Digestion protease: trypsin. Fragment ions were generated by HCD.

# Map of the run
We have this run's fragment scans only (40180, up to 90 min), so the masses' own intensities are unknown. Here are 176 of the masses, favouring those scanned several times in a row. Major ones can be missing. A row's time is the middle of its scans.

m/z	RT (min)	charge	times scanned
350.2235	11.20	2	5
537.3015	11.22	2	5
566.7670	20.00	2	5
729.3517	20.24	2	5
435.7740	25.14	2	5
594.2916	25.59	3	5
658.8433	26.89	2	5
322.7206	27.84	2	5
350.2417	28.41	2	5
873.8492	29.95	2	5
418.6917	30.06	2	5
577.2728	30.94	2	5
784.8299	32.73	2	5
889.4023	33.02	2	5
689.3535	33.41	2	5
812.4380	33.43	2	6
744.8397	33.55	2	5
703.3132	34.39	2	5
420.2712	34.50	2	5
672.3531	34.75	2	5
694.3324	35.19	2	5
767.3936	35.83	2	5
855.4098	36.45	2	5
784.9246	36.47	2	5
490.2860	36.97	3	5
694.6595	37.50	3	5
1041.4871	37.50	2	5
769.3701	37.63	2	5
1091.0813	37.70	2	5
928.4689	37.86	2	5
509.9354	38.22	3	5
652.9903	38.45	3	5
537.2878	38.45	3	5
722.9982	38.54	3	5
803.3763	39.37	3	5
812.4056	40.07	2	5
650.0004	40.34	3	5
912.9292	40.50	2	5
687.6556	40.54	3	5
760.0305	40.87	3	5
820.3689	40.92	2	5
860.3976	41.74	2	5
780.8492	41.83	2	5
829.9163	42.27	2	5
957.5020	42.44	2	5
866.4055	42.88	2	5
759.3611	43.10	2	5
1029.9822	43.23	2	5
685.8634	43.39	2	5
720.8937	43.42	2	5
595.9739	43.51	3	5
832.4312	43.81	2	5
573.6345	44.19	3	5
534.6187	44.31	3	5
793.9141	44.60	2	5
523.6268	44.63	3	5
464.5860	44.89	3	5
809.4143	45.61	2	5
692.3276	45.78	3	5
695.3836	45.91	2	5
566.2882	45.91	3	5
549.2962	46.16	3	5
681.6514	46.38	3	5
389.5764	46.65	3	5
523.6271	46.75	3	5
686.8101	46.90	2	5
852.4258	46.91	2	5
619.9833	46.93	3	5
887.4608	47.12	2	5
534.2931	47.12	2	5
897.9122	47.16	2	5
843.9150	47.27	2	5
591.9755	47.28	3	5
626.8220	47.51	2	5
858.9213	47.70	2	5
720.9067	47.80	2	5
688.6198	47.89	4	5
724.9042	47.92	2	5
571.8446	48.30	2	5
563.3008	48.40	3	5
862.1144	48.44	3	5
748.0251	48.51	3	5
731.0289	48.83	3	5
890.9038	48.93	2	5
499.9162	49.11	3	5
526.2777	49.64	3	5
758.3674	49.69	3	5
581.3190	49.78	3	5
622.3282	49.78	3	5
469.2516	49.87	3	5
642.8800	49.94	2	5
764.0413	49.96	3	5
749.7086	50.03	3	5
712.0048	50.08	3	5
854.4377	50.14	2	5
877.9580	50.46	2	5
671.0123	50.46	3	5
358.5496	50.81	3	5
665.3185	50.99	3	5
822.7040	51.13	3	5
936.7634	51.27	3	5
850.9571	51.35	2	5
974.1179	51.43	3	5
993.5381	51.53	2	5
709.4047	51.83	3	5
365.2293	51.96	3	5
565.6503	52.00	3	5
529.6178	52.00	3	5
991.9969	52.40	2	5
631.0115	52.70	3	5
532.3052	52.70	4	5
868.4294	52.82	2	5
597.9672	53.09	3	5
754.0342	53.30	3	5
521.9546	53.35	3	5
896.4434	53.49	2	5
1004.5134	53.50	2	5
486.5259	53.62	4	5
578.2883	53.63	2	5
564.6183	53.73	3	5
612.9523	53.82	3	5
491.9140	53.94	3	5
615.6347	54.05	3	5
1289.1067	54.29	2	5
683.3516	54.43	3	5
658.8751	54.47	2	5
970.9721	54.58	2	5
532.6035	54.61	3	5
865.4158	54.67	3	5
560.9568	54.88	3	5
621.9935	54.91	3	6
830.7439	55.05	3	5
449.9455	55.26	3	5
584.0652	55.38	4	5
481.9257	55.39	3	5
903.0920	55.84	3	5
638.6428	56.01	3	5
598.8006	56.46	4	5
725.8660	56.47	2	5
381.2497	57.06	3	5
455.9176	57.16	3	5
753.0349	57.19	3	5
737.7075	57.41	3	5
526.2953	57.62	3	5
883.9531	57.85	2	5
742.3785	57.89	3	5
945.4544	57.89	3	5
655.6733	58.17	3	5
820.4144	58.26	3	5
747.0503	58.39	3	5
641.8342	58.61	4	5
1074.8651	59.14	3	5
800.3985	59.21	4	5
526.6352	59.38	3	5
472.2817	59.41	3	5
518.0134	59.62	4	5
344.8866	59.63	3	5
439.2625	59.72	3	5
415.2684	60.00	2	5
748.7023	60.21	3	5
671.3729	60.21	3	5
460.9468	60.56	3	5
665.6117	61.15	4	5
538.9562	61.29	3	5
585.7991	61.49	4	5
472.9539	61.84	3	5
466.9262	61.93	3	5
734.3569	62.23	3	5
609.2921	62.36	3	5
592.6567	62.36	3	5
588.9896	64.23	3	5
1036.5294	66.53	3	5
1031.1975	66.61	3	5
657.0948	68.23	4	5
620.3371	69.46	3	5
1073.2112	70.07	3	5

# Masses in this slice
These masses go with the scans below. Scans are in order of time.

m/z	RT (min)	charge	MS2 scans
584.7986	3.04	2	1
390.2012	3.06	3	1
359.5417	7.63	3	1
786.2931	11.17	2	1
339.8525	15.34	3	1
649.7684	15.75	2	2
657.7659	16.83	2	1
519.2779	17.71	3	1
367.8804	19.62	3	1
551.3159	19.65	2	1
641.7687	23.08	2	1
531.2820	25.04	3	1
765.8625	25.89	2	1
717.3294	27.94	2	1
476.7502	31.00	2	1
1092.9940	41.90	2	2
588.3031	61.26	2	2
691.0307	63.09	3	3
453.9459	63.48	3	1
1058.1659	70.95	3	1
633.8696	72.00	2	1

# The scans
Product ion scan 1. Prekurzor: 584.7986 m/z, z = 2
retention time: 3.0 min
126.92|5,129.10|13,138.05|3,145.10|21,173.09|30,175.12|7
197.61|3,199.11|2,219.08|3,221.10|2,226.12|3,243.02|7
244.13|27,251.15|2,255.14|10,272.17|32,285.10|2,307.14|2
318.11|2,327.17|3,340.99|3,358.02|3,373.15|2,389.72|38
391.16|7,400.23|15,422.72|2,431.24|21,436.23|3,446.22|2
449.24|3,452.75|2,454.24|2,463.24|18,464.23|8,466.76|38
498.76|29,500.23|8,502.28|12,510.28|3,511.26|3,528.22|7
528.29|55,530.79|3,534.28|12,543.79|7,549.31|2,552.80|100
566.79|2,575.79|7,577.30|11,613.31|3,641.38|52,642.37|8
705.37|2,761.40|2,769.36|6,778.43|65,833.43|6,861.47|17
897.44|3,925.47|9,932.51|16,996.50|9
Suggested sequence: TAAM(+15.99)HIQQPR
Chance of being right: 99%
Lower-ranked matches: none close
Peak labels:
m/z 145.10: a2
m/z 173.09: b2
m/z 175.12: y1
m/z 219.08: int AM(+15.99)
m/z 226.12: b3-H2O
m/z 244.13: b3
m/z 251.15: int HI
m/z 255.14: y2-NH3
m/z 272.17: y2
m/z 285.10: int M(+15.99)H
m/z 327.17: b4-CH4SO
m/z 373.15: b4-H2O
m/z 389.72: y6²⁺
m/z 391.16: b4
m/z 400.23: y3
m/z 431.24: y7-CH4SO²⁺
m/z 463.24: y7²⁺
m/z 464.23: b5-CH4SO
m/z 466.76: y8-CH4SO²⁺
m/z 498.76: y8²⁺
m/z 500.23: a5
m/z 502.28: y9-CH4SO²⁺
m/z 511.26: y4-NH3
m/z 528.22: b5
m/z 528.29: y4
m/z 534.28: y9²⁺
m/z 552.80: precursor-CH4SO²⁺
m/z 575.79: precursor-H2O²⁺
m/z 641.38: y5
m/z 705.37: b7-CH4SO
m/z 761.40: y6-NH3
m/z 769.36: b7
m/z 778.43: y6
m/z 833.43: b8-CH4SO
m/z 861.47: y7-CH4SO
m/z 897.44: b8
m/z 925.47: y7
m/z 932.51: y8-CH4SO
m/z 996.50: y8

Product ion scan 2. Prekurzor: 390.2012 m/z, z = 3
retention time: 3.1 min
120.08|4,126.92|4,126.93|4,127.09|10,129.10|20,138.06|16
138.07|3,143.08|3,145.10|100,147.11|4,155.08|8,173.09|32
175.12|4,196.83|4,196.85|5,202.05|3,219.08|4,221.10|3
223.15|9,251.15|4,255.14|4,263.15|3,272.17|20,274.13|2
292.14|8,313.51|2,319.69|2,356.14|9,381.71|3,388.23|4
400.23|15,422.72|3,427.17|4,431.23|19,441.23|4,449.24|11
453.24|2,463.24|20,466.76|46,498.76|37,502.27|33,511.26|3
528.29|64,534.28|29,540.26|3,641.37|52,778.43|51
Same neutral mass as scan 1, in a different charge state and at about the same time. Recurring here: that scan's y2, y3, y4, y5, y6, y7²⁺, y8²⁺ and y9²⁺.
Suggested sequence: TAAM(+15.99)HIQQPR
Chance of being right: 99%
Lower-ranked matches: none close
Peak labels:
m/z 143.08: int AA
m/z 145.10: a2
m/z 155.08: b2-H2O
m/z 173.09: b2
m/z 175.12: y1
m/z 219.08: int AM(+15.99)
m/z 223.15: int HI-CO
m/z 251.15: int HI
m/z 255.14: y2-NH3
m/z 272.17: y2
m/z 356.14: int AM(+15.99)H
m/z 400.23: y3
m/z 427.17: int AAM(+15.99)H
m/z 463.24: y7²⁺
m/z 466.76: y8-CH4SO²⁺
m/z 498.76: y8²⁺
m/z 502.27: y9-CH4SO²⁺
m/z 511.26: y4-NH3
m/z 528.29: y4
m/z 534.28: y9²⁺
m/z 641.37: y5
m/z 778.43: y6

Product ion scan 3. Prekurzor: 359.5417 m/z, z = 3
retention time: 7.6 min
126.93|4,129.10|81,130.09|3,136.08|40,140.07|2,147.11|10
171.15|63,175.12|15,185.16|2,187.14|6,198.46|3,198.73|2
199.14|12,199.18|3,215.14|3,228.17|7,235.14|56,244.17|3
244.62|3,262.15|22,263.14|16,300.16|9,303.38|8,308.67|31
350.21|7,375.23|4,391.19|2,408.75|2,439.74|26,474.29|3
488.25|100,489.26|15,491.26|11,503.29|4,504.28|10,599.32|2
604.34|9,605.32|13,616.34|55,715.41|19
Suggested sequence: VVYVKPESR
Chance of being right: 99%
Lower-ranked matches: none close
Peak labels:
m/z 136.08: imm. Y
m/z 171.15: a2
m/z 175.12: y1
m/z 199.14: b2
m/z 228.17: int VK
m/z 235.14: int VY-CO
m/z 244.62: y4²⁺
m/z 262.15: y2
m/z 263.14: int VY
m/z 300.16: y5-NH3²⁺
m/z 308.67: y5²⁺
m/z 439.74: y7²⁺
m/z 488.25: y4
m/z 599.32: y5-NH3
m/z 616.34: y5
m/z 715.41: y6

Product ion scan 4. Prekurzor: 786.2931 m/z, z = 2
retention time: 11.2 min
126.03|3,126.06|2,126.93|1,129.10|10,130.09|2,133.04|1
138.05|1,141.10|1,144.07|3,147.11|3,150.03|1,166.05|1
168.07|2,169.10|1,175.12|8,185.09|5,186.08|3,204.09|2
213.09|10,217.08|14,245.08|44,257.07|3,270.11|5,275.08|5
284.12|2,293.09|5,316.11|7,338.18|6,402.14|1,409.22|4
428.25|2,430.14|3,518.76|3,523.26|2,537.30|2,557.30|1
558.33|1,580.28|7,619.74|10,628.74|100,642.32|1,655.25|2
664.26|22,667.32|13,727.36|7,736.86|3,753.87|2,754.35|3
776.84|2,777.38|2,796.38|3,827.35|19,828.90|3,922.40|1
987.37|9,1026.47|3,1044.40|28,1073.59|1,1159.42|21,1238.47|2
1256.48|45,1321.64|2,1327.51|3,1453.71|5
Suggested sequence: DEAPDGC(+57.02)C(+57.02)SGNAYR
Chance of being right: 99%
Lower-ranked matches: none close
Peak labels:
m/z 133.04: imm. C(cam)
m/z 141.10: int AP-CO
m/z 169.10: int AP
m/z 175.12: y1
m/z 185.09: int PD-CO
m/z 213.09: int PD
m/z 217.08: a2
m/z 245.08: b2
m/z 270.11: int PDG
m/z 284.12: int APD
m/z 316.11: b3
m/z 338.18: y2
m/z 409.22: y3
m/z 430.14: int PDGC(+57.02)
m/z 523.26: y4
m/z 580.28: y5
m/z 619.74: y11-H2O²⁺
m/z 628.74: y11²⁺
m/z 655.25: y12-H2O²⁺
m/z 664.26: y12²⁺
m/z 667.32: y6
m/z 827.35: y7
m/z 987.37: y8
m/z 1044.40: y9
m/z 1159.42: y10
m/z 1238.47: y11-H2O
m/z 1256.48: y11
m/z 1327.51: y12

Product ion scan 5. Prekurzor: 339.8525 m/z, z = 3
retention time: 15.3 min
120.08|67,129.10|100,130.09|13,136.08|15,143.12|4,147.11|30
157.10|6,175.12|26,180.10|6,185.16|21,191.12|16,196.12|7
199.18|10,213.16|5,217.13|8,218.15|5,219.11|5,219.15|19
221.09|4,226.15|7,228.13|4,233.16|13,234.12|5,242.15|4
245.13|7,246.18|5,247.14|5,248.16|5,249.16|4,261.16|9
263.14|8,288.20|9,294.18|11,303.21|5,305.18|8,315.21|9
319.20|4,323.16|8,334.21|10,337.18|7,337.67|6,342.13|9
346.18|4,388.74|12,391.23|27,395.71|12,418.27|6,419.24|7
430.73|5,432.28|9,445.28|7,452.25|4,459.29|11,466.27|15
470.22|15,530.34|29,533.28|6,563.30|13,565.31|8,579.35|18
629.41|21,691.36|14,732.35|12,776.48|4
Suggested sequence: GVKPEDPFK via the M+1 peak
Chance of being right: 98%
Lower-ranked matches: none close
Peak labels:
m/z 120.08: imm. F
m/z 129.10: a2
m/z 130.09: y1-NH3
m/z 147.11: y1
m/z 157.10: b2
m/z 196.12: y3²⁺
m/z 247.14: b5-H2O²⁺
m/z 294.18: y2
m/z 342.13: int PED
m/z 391.23: y3
m/z 430.73: y7²⁺
m/z 470.22: int KPED
m/z 732.35: y6

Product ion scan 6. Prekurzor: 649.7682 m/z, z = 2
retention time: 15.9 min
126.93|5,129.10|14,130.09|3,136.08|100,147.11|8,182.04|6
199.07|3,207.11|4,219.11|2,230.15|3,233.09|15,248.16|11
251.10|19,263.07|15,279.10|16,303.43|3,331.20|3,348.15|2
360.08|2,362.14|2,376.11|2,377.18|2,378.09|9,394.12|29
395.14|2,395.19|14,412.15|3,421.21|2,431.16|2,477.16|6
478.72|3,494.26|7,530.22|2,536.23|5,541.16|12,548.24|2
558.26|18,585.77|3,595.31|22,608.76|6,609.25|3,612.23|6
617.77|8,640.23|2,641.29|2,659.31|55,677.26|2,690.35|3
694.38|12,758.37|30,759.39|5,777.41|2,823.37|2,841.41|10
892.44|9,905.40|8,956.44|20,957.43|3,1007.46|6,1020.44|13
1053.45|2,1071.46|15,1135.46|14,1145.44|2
Suggested sequence: YDDM(+15.99)VTYM(+15.99)TK
Chance of being right: 99%
Lower-ranked matches: none close
Peak labels:
m/z 129.10: y1-H2O
m/z 130.09: y1-NH3
m/z 136.08: imm. Y
m/z 147.11: y1
m/z 230.15: y2-H2O
m/z 248.16: y2
m/z 251.10: a2
m/z 263.07: int DM(+15.99)
m/z 279.10: b2
m/z 331.20: y3-CH4SO
m/z 362.14: int DM(+15.99)V
m/z 376.11: b3-H2O
m/z 377.18: y3-H2O
m/z 378.09: int DDM(+15.99)
m/z 394.12: b3
m/z 395.19: y3
m/z 412.15: int TYM(+15.99)
m/z 477.16: b4-CH4SO
m/z 494.26: y4-CH4SO
m/z 541.16: b4
m/z 558.26: y4
m/z 595.31: y5-CH4SO
m/z 612.23: a5
m/z 617.77: precursor-CH4SO²⁺
m/z 640.23: b5
m/z 641.29: y5-H2O
m/z 659.31: y5
m/z 694.38: y6-CH4SO
m/z 758.37: y6
m/z 841.41: y7-CH4SO
m/z 905.40: y7
m/z 956.44: y8-CH4SO
m/z 1020.44: y8
m/z 1071.46: y9-CH4SO
m/z 1135.46: y9

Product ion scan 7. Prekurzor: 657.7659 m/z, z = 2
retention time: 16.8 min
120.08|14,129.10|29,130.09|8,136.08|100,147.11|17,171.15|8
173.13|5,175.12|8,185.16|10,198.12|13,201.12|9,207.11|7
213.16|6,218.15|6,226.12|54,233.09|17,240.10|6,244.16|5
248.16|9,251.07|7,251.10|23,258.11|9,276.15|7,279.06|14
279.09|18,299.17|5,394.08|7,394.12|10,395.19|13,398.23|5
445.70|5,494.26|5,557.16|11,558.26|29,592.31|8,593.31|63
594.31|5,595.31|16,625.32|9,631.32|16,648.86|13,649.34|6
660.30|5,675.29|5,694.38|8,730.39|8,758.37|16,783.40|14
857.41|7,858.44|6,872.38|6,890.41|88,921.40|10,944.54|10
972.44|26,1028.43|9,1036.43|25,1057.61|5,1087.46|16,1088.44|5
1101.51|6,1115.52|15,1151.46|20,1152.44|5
Compared with scan 6, the neutral mass is about 16.00 Da heavier. Recurring here: scan 6's b2, b3, y1, y2, y3, y4 and y6. Shifted by that mass: that scan's b4 to 557.16, y7 to 921.40, y8 to 1036.43, y9 to 1151.46.
Suggested sequence: YDDM(+31.99)VTYM(+15.99)TK
Chance of being right: 90%
Lower-ranked matches: none close
Peak labels:
m/z 129.10: y1-H2O
m/z 130.09: y1-NH3
m/z 136.08: imm. Y
m/z 147.11: y1
m/z 248.16: y2
m/z 251.10: a2
m/z 279.09: b2
m/z 394.12: b3
m/z 395.19: y3
m/z 557.16: b4
m/z 558.26: y4
m/z 595.31: y5-CH4SO
m/z 694.38: y6-CH4SO
m/z 758.37: y6
m/z 857.41: y7-CH4SO
m/z 921.40: y7
m/z 1036.43: y8
m/z 1087.46: y9-CH4SO
m/z 1151.46: y9

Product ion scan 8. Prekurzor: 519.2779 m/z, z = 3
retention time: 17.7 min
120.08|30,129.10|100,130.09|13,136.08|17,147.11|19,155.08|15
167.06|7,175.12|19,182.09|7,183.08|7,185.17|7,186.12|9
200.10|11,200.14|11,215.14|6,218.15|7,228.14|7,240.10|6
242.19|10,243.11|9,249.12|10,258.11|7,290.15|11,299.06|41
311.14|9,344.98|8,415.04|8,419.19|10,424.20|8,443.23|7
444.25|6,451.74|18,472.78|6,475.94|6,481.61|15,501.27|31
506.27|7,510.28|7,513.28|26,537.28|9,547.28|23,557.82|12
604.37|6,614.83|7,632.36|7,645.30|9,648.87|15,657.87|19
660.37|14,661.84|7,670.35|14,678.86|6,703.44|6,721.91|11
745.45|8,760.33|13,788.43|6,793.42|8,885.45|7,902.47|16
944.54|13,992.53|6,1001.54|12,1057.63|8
Suggested sequence: QAQNIVNQIKEDR
Chance of being right: 99%
Lower-ranked matches: none close
Peak labels:
m/z 175.12: y1
m/z 182.09: b2-H2O
m/z 183.08: b2-NH3
m/z 200.10: b2
m/z 290.15: y2
m/z 311.14: b3-NH3
m/z 419.19: y3
m/z 424.20: b4-H2O
m/z 443.23: y7-NH3²⁺
m/z 451.74: y7²⁺
m/z 501.27: y8²⁺
m/z 513.28: precursor-H2O³⁺
m/z 537.28: b5-H2O
m/z 547.28: y4
m/z 557.82: y9²⁺
m/z 614.83: y10²⁺
m/z 660.37: y5
m/z 670.35: y11-NH3²⁺
m/z 678.86: y11²⁺
m/z 788.43: y6
m/z 885.45: y7-NH3
m/z 902.47: y7
m/z 992.53: b9-NH3
m/z 1001.54: y8

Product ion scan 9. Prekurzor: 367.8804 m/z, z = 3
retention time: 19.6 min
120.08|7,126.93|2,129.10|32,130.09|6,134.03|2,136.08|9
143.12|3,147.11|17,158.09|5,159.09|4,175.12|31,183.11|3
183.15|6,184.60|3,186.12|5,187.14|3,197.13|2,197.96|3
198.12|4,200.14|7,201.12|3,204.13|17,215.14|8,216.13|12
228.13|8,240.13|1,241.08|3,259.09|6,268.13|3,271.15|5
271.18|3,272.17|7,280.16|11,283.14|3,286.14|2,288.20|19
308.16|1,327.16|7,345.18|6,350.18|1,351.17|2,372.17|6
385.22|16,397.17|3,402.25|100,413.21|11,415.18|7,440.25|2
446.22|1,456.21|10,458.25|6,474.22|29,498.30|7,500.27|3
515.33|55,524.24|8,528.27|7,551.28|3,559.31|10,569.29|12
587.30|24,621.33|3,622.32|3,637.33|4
Suggested sequence: SKEEILNLR
Chance of being right: 99%
Lower-ranked matches: none close
Peak labels:
m/z 158.09: y1-NH3
m/z 175.12: y1
m/z 198.12: b2-H2O
m/z 200.14: int LN-CO
m/z 216.13: b2
m/z 228.13: int LN
m/z 241.08: int EE-H2O
m/z 259.09: int EE
m/z 271.18: y2-NH3
m/z 288.20: y2
m/z 327.16: b3-H2O
m/z 345.18: b3
m/z 372.17: int EEI
m/z 385.22: y3-NH3
m/z 402.25: y3
m/z 446.22: a4
m/z 456.21: b4-H2O
m/z 474.22: b4
m/z 498.30: y4-NH3
m/z 500.27: int KEEI
m/z 515.33: y4
m/z 559.31: a5
m/z 569.29: b5-H2O
m/z 587.30: b5

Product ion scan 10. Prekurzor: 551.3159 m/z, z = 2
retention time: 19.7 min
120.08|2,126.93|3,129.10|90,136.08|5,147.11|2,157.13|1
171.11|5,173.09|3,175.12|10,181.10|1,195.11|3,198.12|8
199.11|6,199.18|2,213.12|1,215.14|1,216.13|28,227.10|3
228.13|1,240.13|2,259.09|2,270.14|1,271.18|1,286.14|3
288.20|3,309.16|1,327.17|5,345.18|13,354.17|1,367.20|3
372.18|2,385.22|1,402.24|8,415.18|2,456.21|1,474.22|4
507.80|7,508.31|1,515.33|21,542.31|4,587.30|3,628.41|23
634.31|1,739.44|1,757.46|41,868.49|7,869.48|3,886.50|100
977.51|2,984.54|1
Same neutral mass as scan 9, at another charge and at about the same time. Shared peaks include scan 9's b2, b3, b4, b5, y1, y2, y3 and y4.
Suggested sequence: SKEEILNLR
Chance of being right: 99%
Lower-ranked matches: none close
Peak labels:
m/z 175.12: y1
m/z 198.12: b2-H2O
m/z 199.11: b2-NH3
m/z 216.13: b2
m/z 228.13: int LN
m/z 259.09: int EE
m/z 271.18: y2-NH3
m/z 288.20: y2
m/z 327.17: b3-H2O
m/z 345.18: b3
m/z 354.17: int EEI-H2O
m/z 372.18: int EEI
m/z 385.22: y3-NH3
m/z 402.24: y3
m/z 456.21: b4-H2O
m/z 474.22: b4
m/z 507.80: y8²⁺
m/z 515.33: y4
m/z 542.31: precursor-H2O²⁺
m/z 587.30: b5
m/z 628.41: y5
m/z 739.44: y6-H2O
m/z 757.46: y6
m/z 868.49: y7-H2O
m/z 869.48: y7-NH3
m/z 886.50: y7

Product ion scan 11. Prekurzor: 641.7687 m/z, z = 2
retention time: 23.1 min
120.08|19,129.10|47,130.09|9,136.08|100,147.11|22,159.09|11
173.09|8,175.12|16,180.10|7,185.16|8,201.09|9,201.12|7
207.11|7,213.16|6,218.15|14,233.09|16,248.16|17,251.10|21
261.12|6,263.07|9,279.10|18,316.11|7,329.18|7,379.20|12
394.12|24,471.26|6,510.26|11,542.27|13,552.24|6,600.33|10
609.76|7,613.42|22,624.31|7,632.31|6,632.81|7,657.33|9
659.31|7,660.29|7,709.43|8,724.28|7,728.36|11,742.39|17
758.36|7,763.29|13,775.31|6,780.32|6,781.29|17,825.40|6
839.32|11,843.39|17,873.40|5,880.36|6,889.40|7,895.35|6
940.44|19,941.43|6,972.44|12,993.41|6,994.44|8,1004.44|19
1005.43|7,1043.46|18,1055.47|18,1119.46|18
Against scan 6, the neutral mass is about 16.00 Da lighter. Shared peaks include scan 6's b2, b3, y1 and y2. Shifted by that mass: scan 6's y3 to 379.20, y4 to 542.27, y6 to 742.39, y7 to 889.40, y8 to 1004.44.
Suggested sequence: YDDM(+15.99)VTYMTK
Chance of being right: 98%
Lower-ranked matches: none close
Peak labels:
m/z 129.10: y1-H2O
m/z 130.09: y1-NH3
m/z 136.08: imm. Y
m/z 147.11: y1
m/z 248.16: y2
m/z 251.10: a2
m/z 279.10: b2
m/z 379.20: y3
m/z 394.12: b3
m/z 542.27: y4
m/z 742.39: y6
m/z 889.40: y7
m/z 940.44: y8-CH4SO
m/z 1004.44: y8
m/z 1055.47: y9-CH4SO
m/z 1119.46: y9

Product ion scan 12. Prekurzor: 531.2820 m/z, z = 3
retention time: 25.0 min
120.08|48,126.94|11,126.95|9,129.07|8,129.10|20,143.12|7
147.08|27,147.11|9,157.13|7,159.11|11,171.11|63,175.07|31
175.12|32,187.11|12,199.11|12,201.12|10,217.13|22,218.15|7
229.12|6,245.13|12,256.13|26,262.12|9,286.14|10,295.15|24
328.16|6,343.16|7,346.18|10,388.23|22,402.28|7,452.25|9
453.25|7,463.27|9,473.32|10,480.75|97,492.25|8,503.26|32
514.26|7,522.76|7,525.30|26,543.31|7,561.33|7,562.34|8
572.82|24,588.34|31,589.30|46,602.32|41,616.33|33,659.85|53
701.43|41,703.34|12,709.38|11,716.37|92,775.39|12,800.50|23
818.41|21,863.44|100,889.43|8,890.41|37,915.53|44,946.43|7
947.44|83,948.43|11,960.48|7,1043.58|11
Suggested sequence: SSVSSTQDVIDAVKR
Chance of being right: 99%
Lower-ranked matches: none close
Peak labels:
m/z 147.08: a2
m/z 175.07: b2
m/z 175.12: y1
m/z 256.13: b3-H2O
m/z 286.14: int DAV
m/z 343.16: b4-H2O
m/z 402.28: y3
m/z 473.32: y4
m/z 572.82: y10²⁺
m/z 588.34: y5
m/z 616.33: y11²⁺
m/z 659.85: y12²⁺
m/z 701.43: y6
m/z 709.38: y13²⁺
m/z 800.50: y7
m/z 915.53: y8
m/z 1043.58: y9

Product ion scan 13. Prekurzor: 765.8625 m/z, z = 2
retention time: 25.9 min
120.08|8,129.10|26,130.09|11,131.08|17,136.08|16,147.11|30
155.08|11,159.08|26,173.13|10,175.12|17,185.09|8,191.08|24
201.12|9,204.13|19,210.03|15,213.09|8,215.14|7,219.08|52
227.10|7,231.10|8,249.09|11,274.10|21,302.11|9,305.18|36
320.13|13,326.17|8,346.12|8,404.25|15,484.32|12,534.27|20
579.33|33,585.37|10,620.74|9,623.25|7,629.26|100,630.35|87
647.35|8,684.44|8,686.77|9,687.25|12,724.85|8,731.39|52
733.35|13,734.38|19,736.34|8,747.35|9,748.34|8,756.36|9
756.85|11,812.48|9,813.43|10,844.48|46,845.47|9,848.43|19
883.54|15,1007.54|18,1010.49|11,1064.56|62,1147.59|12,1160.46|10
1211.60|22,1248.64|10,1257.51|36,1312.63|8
Suggested sequence: M(+15.99)ATM(+15.99)GYITPEVTGK
Chance of being right: 99%
Lower-ranked matches: none close
Peak labels:
m/z 129.10: y1-H2O
m/z 130.09: y1-NH3
m/z 131.08: int TG-CO
m/z 136.08: imm. Y
m/z 147.11: y1
m/z 155.08: b2-CH4SO
m/z 159.08: int TG
m/z 173.13: int VT-CO
m/z 191.08: a2
m/z 201.12: int VT
m/z 204.13: y2
m/z 215.14: int IT
m/z 219.08: b2
m/z 227.10: int PE
m/z 249.09: int TM(+15.99)
m/z 302.11: b3-H2O
m/z 305.18: y3
m/z 320.13: b3
m/z 404.25: y4
m/z 623.25: b6-CH4SO
m/z 630.35: y6
m/z 687.25: b6
m/z 731.39: y7
m/z 756.85: precursor-H2O²⁺
m/z 844.48: y8
m/z 1007.54: y9
m/z 1064.56: y10
m/z 1147.59: y11-CH4SO
m/z 1211.60: y11
m/z 1248.64: y12-CH4SO

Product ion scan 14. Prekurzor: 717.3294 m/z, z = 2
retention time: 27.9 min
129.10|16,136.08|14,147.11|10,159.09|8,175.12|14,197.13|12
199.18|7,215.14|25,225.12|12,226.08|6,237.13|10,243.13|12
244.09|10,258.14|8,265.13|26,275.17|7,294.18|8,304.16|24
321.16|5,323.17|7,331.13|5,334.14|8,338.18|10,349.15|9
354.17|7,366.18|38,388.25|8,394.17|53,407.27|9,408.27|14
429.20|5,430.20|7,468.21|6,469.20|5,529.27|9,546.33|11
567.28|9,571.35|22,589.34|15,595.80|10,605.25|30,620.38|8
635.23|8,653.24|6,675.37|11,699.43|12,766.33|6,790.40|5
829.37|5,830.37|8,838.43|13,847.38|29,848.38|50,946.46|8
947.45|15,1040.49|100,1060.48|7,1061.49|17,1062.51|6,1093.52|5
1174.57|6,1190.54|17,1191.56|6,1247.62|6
Suggested sequence: ELENVEIGEDER via the M+2 peak
Chance of being right: 70%
Lower-ranked matches: ELEN(+0.98)VEIGEDER via the M+1 peak (confidence 20%)
Either deamidation, or the instrument picked a heavier isotope.
Peak labels (top candidate):
m/z 175.12: y1
m/z 215.14: a2
m/z 225.12: b2-H2O
m/z 243.13: b2
m/z 304.16: y2
m/z 354.17: b3-H2O
m/z 429.20: int EIGE
m/z 468.21: b4-H2O
m/z 567.28: b5-H2O
m/z 605.25: y5
m/z 829.37: y7-H2O
m/z 830.37: y7-H2O 13C
m/z 847.38: y7
m/z 848.38: y7 13C
m/z 1060.48: y9
m/z 1061.49: y9 13C

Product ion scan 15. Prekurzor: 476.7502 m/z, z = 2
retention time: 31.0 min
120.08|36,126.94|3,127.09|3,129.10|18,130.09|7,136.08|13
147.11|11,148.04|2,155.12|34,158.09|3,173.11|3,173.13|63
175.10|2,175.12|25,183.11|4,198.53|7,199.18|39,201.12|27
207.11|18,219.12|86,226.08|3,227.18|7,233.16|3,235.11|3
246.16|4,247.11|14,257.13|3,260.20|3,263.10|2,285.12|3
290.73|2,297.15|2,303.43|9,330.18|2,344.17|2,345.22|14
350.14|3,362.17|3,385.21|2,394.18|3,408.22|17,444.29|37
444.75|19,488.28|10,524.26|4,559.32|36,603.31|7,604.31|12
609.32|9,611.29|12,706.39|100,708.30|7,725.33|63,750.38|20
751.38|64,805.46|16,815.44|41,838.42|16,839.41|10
Suggested sequence: M(+15.99)VFDVVAR
Chance of being right: 99%
Lower-ranked matches: none close
Peak labels:
m/z 120.08: imm. F
m/z 158.09: y1-NH3
m/z 175.12: y1
m/z 183.11: b2-CH4SO
m/z 219.12: a2
m/z 246.16: y2
m/z 247.11: b2
m/z 330.18: b3-CH4SO
m/z 345.22: y3
m/z 362.17: int VFD
m/z 394.18: b3
m/z 444.29: y4
m/z 444.75: precursor-CH4SO²⁺
m/z 559.32: y5
m/z 706.39: y6
m/z 805.46: y7

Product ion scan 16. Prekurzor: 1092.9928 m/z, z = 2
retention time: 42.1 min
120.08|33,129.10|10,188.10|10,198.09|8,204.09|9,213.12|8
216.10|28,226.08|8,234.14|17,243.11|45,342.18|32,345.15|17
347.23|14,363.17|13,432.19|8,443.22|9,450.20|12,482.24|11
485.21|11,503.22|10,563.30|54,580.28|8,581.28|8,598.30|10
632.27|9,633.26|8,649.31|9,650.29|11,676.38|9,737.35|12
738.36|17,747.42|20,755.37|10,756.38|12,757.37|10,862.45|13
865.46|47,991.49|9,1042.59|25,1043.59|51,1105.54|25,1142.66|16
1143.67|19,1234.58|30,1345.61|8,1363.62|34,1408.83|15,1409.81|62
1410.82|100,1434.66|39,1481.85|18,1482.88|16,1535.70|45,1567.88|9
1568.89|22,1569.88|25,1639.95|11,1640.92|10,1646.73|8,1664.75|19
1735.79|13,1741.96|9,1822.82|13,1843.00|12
Suggested sequence: NTFSAETAEENEDAISELSK
Chance of being right: 99%
Lower-ranked matches: none close
Peak labels:
m/z 120.08: imm. F
m/z 129.10: y1-H2O
m/z 188.10: a2
m/z 198.09: b2-H2O
m/z 216.10: b2
m/z 234.14: y2
m/z 345.15: b3-H2O
m/z 347.23: y3
m/z 363.17: b3
m/z 432.19: b4-H2O
m/z 450.20: b4
m/z 503.22: b5-H2O
m/z 563.30: y5
m/z 632.27: b6-H2O
m/z 676.38: y6
m/z 747.42: y7
m/z 862.45: y8
m/z 991.49: y9
m/z 1105.54: y10
m/z 1234.58: y11
m/z 1345.61: y12-H2O
m/z 1363.62: y12
m/z 1434.66: y13
m/z 1535.70: y14
m/z 1646.73: y15-H2O
m/z 1664.75: y15
m/z 1735.79: y16
m/z 1822.82: y17

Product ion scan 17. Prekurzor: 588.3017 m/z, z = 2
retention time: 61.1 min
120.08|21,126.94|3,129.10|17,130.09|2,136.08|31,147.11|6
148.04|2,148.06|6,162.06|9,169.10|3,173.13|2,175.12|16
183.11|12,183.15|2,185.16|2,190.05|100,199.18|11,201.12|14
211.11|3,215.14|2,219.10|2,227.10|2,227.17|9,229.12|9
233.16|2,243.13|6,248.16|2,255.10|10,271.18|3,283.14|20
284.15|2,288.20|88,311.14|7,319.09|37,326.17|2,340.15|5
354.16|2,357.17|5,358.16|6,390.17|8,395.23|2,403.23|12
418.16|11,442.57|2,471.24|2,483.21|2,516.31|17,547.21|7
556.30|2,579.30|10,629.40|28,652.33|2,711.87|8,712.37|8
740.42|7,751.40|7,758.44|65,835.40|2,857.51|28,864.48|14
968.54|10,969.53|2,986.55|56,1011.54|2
Suggested sequence: (+42.01)-M(+15.99)EVEILDIR
Chance of being right: 99%
Lower-ranked matches: none close
Peak labels:
m/z 162.06: a1
m/z 175.12: y1
m/z 190.05: b1
m/z 199.18: int IL-CO
m/z 201.12: int EV-CO
m/z 211.11: int EV-H2O
m/z 215.14: int EI-CO
m/z 227.17: int IL
m/z 229.12: int EV
m/z 243.13: int EI
m/z 255.10: b2-CH4SO
m/z 271.18: y2-NH3
m/z 288.20: y2
m/z 319.09: b2
m/z 340.15: int EVE-H2O
m/z 354.16: b3-CH4SO
m/z 358.16: int EVE
m/z 390.17: a3
m/z 403.23: y3
m/z 418.16: b3
m/z 471.24: int EVEI
m/z 483.21: b4-CH4SO
m/z 516.31: y4
m/z 547.21: b4
m/z 556.30: precursor-CH4SO²⁺
m/z 579.30: precursor-H2O²⁺
m/z 629.40: y5
m/z 740.42: y6-H2O
m/z 758.44: y6
m/z 857.51: y7
m/z 968.54: y8-H2O
m/z 969.53: y8-NH3
m/z 986.55: y8

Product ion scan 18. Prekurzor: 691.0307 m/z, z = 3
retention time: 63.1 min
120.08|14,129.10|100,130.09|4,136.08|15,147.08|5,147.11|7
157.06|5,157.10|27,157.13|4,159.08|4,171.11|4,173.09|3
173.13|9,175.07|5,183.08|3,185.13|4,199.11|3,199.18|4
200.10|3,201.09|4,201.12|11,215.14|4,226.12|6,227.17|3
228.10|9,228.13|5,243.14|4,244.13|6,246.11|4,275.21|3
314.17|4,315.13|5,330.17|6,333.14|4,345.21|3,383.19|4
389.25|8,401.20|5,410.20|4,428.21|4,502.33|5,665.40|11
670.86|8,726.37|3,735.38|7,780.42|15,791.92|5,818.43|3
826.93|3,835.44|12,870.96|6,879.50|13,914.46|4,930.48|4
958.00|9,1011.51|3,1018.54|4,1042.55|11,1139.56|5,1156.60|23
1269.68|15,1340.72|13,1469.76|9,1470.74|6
Suggested sequence: GVSSASLEALNYVDYLNKK
Chance of being right: 99%
Lower-ranked matches: none close
Peak labels:
m/z 129.10: a2
m/z 130.09: y1-NH3
m/z 136.08: imm. Y
m/z 147.08: int SS-CO
m/z 147.11: y1
m/z 157.06: int SS-H2O
m/z 157.10: b2
m/z 157.13: int AL-CO
m/z 159.08: int SA
m/z 173.09: int EA-CO
m/z 173.13: int SL-CO
m/z 175.07: int SS
m/z 183.08: int EA-H2O
m/z 185.13: int AL
m/z 201.09: int EA
m/z 201.12: int SL
m/z 215.14: int LE-CO
m/z 226.12: b3-H2O
m/z 228.10: int SSA-H2O
m/z 228.13: int LN
m/z 243.14: int LE
m/z 244.13: b3
m/z 246.11: int SSA
m/z 275.21: y2
m/z 314.17: int LEA
m/z 330.17: int SLE
m/z 333.14: int SSAS
m/z 389.25: y3
m/z 401.20: int ASLE
m/z 428.21: int EALN
m/z 502.33: y4
m/z 665.40: y5
m/z 670.86: y11²⁺
m/z 726.37: y12-H2O²⁺
m/z 735.38: y12²⁺
m/z 780.42: y6
m/z 791.92: y13²⁺
m/z 826.93: y14-NH3²⁺
m/z 835.44: y14²⁺
m/z 870.96: y15²⁺
m/z 879.50: y7
m/z 914.46: y16²⁺
m/z 958.00: y17²⁺
m/z 1011.51: b11-H2O
m/z 1042.55: y8
m/z 1139.56: y9-NH3
m/z 1156.60: y9
m/z 1269.68: y10
m/z 1340.72: y11
m/z 1469.76: y12

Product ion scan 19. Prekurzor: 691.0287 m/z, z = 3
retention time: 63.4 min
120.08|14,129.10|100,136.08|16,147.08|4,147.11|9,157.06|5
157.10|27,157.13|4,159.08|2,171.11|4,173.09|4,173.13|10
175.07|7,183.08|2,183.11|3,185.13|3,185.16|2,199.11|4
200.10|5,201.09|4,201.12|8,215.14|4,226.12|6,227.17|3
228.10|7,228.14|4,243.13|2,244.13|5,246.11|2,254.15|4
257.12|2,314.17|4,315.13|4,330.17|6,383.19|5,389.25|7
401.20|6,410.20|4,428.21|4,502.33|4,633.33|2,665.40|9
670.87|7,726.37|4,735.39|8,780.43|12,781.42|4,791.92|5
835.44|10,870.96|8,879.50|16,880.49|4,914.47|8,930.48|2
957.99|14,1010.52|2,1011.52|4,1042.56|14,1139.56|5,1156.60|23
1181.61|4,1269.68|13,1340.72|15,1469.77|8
Same precursor as scan 18 and at about the same time. Shared peaks include scan 18's y11²⁺, y12, y12²⁺, y13²⁺, y14²⁺, y15²⁺, y16²⁺ and y17²⁺.
Suggested sequence: GVSSASLEALNYVDYLNKK
Chance of being right: 99%
Lower-ranked matches: none close
Peak labels:
m/z 129.10: a2
m/z 136.08: imm. Y
m/z 147.08: int SS-CO
m/z 147.11: y1
m/z 157.06: int SS-H2O
m/z 157.10: b2
m/z 157.13: int AL-CO
m/z 159.08: int SA
m/z 173.09: int EA-CO
m/z 173.13: int SL-CO
m/z 175.07: int SS
m/z 183.08: int EA-H2O
m/z 183.11: int SL-H2O
m/z 185.13: int AL
m/z 201.09: int EA
m/z 201.12: int SL
m/z 215.14: int LE-CO
m/z 226.12: b3-H2O
m/z 228.10: int SSA-H2O
m/z 228.14: int LN
m/z 243.13: int LE
m/z 244.13: b3
m/z 246.11: int SSA
m/z 314.17: int LEA
m/z 330.17: int SLE
m/z 389.25: y3
m/z 401.20: int ASLE
m/z 428.21: int EALN
m/z 502.33: y4
m/z 665.40: y5
m/z 670.87: y11²⁺
m/z 735.39: y12²⁺
m/z 780.43: y6
m/z 791.92: y13²⁺
m/z 835.44: y14²⁺
m/z 870.96: y15²⁺
m/z 879.50: y7
m/z 914.47: y16²⁺
m/z 957.99: y17²⁺
m/z 1011.52: b11-H2O
m/z 1042.56: y8
m/z 1139.56: y9-NH3
m/z 1156.60: y9
m/z 1269.68: y10
m/z 1340.72: y11
m/z 1469.77: y12

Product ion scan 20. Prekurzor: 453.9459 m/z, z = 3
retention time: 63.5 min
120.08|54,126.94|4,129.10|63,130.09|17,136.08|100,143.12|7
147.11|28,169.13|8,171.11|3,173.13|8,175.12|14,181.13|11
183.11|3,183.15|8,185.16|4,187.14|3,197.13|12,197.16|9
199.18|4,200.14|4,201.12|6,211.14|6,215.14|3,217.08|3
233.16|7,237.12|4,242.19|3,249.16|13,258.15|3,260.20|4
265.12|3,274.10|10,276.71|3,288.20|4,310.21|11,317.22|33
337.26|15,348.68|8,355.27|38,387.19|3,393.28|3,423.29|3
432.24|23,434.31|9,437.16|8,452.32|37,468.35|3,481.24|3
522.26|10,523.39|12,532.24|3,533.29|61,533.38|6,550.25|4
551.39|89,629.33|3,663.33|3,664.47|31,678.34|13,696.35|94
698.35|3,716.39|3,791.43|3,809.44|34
Suggested sequence: KLLPVLYTDGLK
Chance of being right: 99%
Lower-ranked matches: none close
Peak labels:
m/z 129.10: y1-H2O
m/z 130.09: y1-NH3
m/z 136.08: imm. Y
m/z 143.12: int GL-CO
m/z 147.11: y1
m/z 169.13: b3-H2O²⁺
m/z 171.11: int GL
m/z 183.15: int LP-CO
m/z 197.13: int PV
m/z 211.14: int LP
m/z 217.08: int TD
m/z 237.12: int YT-CO
m/z 242.19: b2
m/z 258.15: y5-H2O²⁺
m/z 260.20: y2
m/z 265.12: int YT
m/z 274.10: int TDG
m/z 310.21: int LPV
m/z 317.22: y3
m/z 337.26: b3-H2O
m/z 348.68: y6²⁺
m/z 355.27: b3
m/z 423.29: int LLPV
m/z 432.24: y4
m/z 434.31: b4-H2O
m/z 437.16: int YTDG
m/z 452.32: b4
m/z 523.39: a5
m/z 533.29: y5
m/z 533.38: b5-H2O
m/z 551.39: b5
m/z 664.47: b6
m/z 678.34: y6-H2O
m/z 696.35: y6
m/z 791.43: y7-H2O
m/z 809.44: y7

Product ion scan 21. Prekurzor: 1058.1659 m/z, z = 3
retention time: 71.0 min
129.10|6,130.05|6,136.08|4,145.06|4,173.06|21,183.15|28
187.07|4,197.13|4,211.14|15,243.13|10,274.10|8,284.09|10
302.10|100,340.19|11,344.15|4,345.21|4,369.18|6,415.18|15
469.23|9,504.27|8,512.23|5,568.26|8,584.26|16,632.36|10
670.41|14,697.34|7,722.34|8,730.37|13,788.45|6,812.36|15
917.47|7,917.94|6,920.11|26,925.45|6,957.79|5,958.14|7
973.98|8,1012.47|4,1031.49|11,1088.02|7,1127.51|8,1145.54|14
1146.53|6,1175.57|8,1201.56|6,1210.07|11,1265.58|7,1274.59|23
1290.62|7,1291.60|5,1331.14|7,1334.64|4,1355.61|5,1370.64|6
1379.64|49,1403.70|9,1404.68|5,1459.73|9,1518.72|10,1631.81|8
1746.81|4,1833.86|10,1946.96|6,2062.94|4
Suggested sequence: unassigned

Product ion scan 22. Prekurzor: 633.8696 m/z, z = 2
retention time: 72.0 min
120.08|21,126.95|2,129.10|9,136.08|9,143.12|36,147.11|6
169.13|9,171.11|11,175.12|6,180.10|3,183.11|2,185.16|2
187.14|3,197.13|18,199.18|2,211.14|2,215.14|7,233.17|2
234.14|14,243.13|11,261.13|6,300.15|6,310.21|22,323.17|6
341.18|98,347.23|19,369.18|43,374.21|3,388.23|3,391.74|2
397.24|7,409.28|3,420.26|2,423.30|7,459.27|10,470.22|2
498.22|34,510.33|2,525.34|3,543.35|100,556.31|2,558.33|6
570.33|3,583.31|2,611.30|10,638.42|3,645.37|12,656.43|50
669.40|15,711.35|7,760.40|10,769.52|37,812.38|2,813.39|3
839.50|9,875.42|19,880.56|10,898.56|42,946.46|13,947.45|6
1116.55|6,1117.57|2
Suggested sequence: (-17.03)-QSGIEIIPVLSK
Chance of being right: 99%
Lower-ranked matches: none close
Peak labels:
m/z 129.10: y1-H2O
m/z 143.12: int GI-CO
m/z 147.11: y1
m/z 169.13: int PV-CO
m/z 171.11: int GI
m/z 197.13: int PV
m/z 211.14: int IP
m/z 215.14: int IE-CO
m/z 234.14: y2
m/z 243.13: int IE
m/z 300.15: int GIE
m/z 310.21: int IPV
m/z 341.18: a4
m/z 347.23: y3
m/z 369.18: b4
m/z 397.24: int PVLS
m/z 423.30: int IIPV
m/z 498.22: b5
m/z 525.34: y5-H2O
m/z 543.35: y5
m/z 583.31: a6
m/z 611.30: b6
m/z 638.42: y6-H2O
m/z 656.43: y6
m/z 769.52: y7
m/z 880.56: y8-H2O
m/z 898.56: y8
Another precursor seems to contribute: LM(+15.99)LPVVIGLADDSVANVR (3+, m/z 633.35): y1 175.12, b2 261.13, b3 374.21, y3 388.23, y4 459.27, y5 558.33, b5 570.33, y6 645.37, b6 669.40, y7 760.40, b8 839.50, y8 875.42, y9 946.46

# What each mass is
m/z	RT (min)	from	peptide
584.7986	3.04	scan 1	TAAM(+15.99)HIQQPR
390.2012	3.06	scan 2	TAAM(+15.99)HIQQPR
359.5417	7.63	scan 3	VVYVKPESR
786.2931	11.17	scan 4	DEAPDGC(+57.02)C(+57.02)SGNAYR
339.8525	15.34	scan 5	GVKPEDPFK via the M+1 peak
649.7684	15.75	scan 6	YDDM(+15.99)VTYM(+15.99)TK
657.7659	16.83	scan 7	YDDM(+31.99)VTYM(+15.99)TK
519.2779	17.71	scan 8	QAQNIVNQIKEDR
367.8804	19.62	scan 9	SKEEILNLR
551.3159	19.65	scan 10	SKEEILNLR
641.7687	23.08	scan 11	YDDM(+15.99)VTYMTK
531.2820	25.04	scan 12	SSVSSTQDVIDAVKR
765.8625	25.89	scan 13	M(+15.99)ATM(+15.99)GYITPEVTGK
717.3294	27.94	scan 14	ELENVEIGEDER via the M+2 peak (uncertain)
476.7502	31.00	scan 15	M(+15.99)VFDVVAR
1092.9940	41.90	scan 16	NTFSAETAEENEDAISELSK
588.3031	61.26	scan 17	(+42.01)-M(+15.99)EVEILDIR
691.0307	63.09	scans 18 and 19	GVSSASLEALNYVDYLNKK
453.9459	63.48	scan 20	KLLPVLYTDGLK
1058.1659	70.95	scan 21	unknown
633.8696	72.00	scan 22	(-17.03)-QSGIEIIPVLSK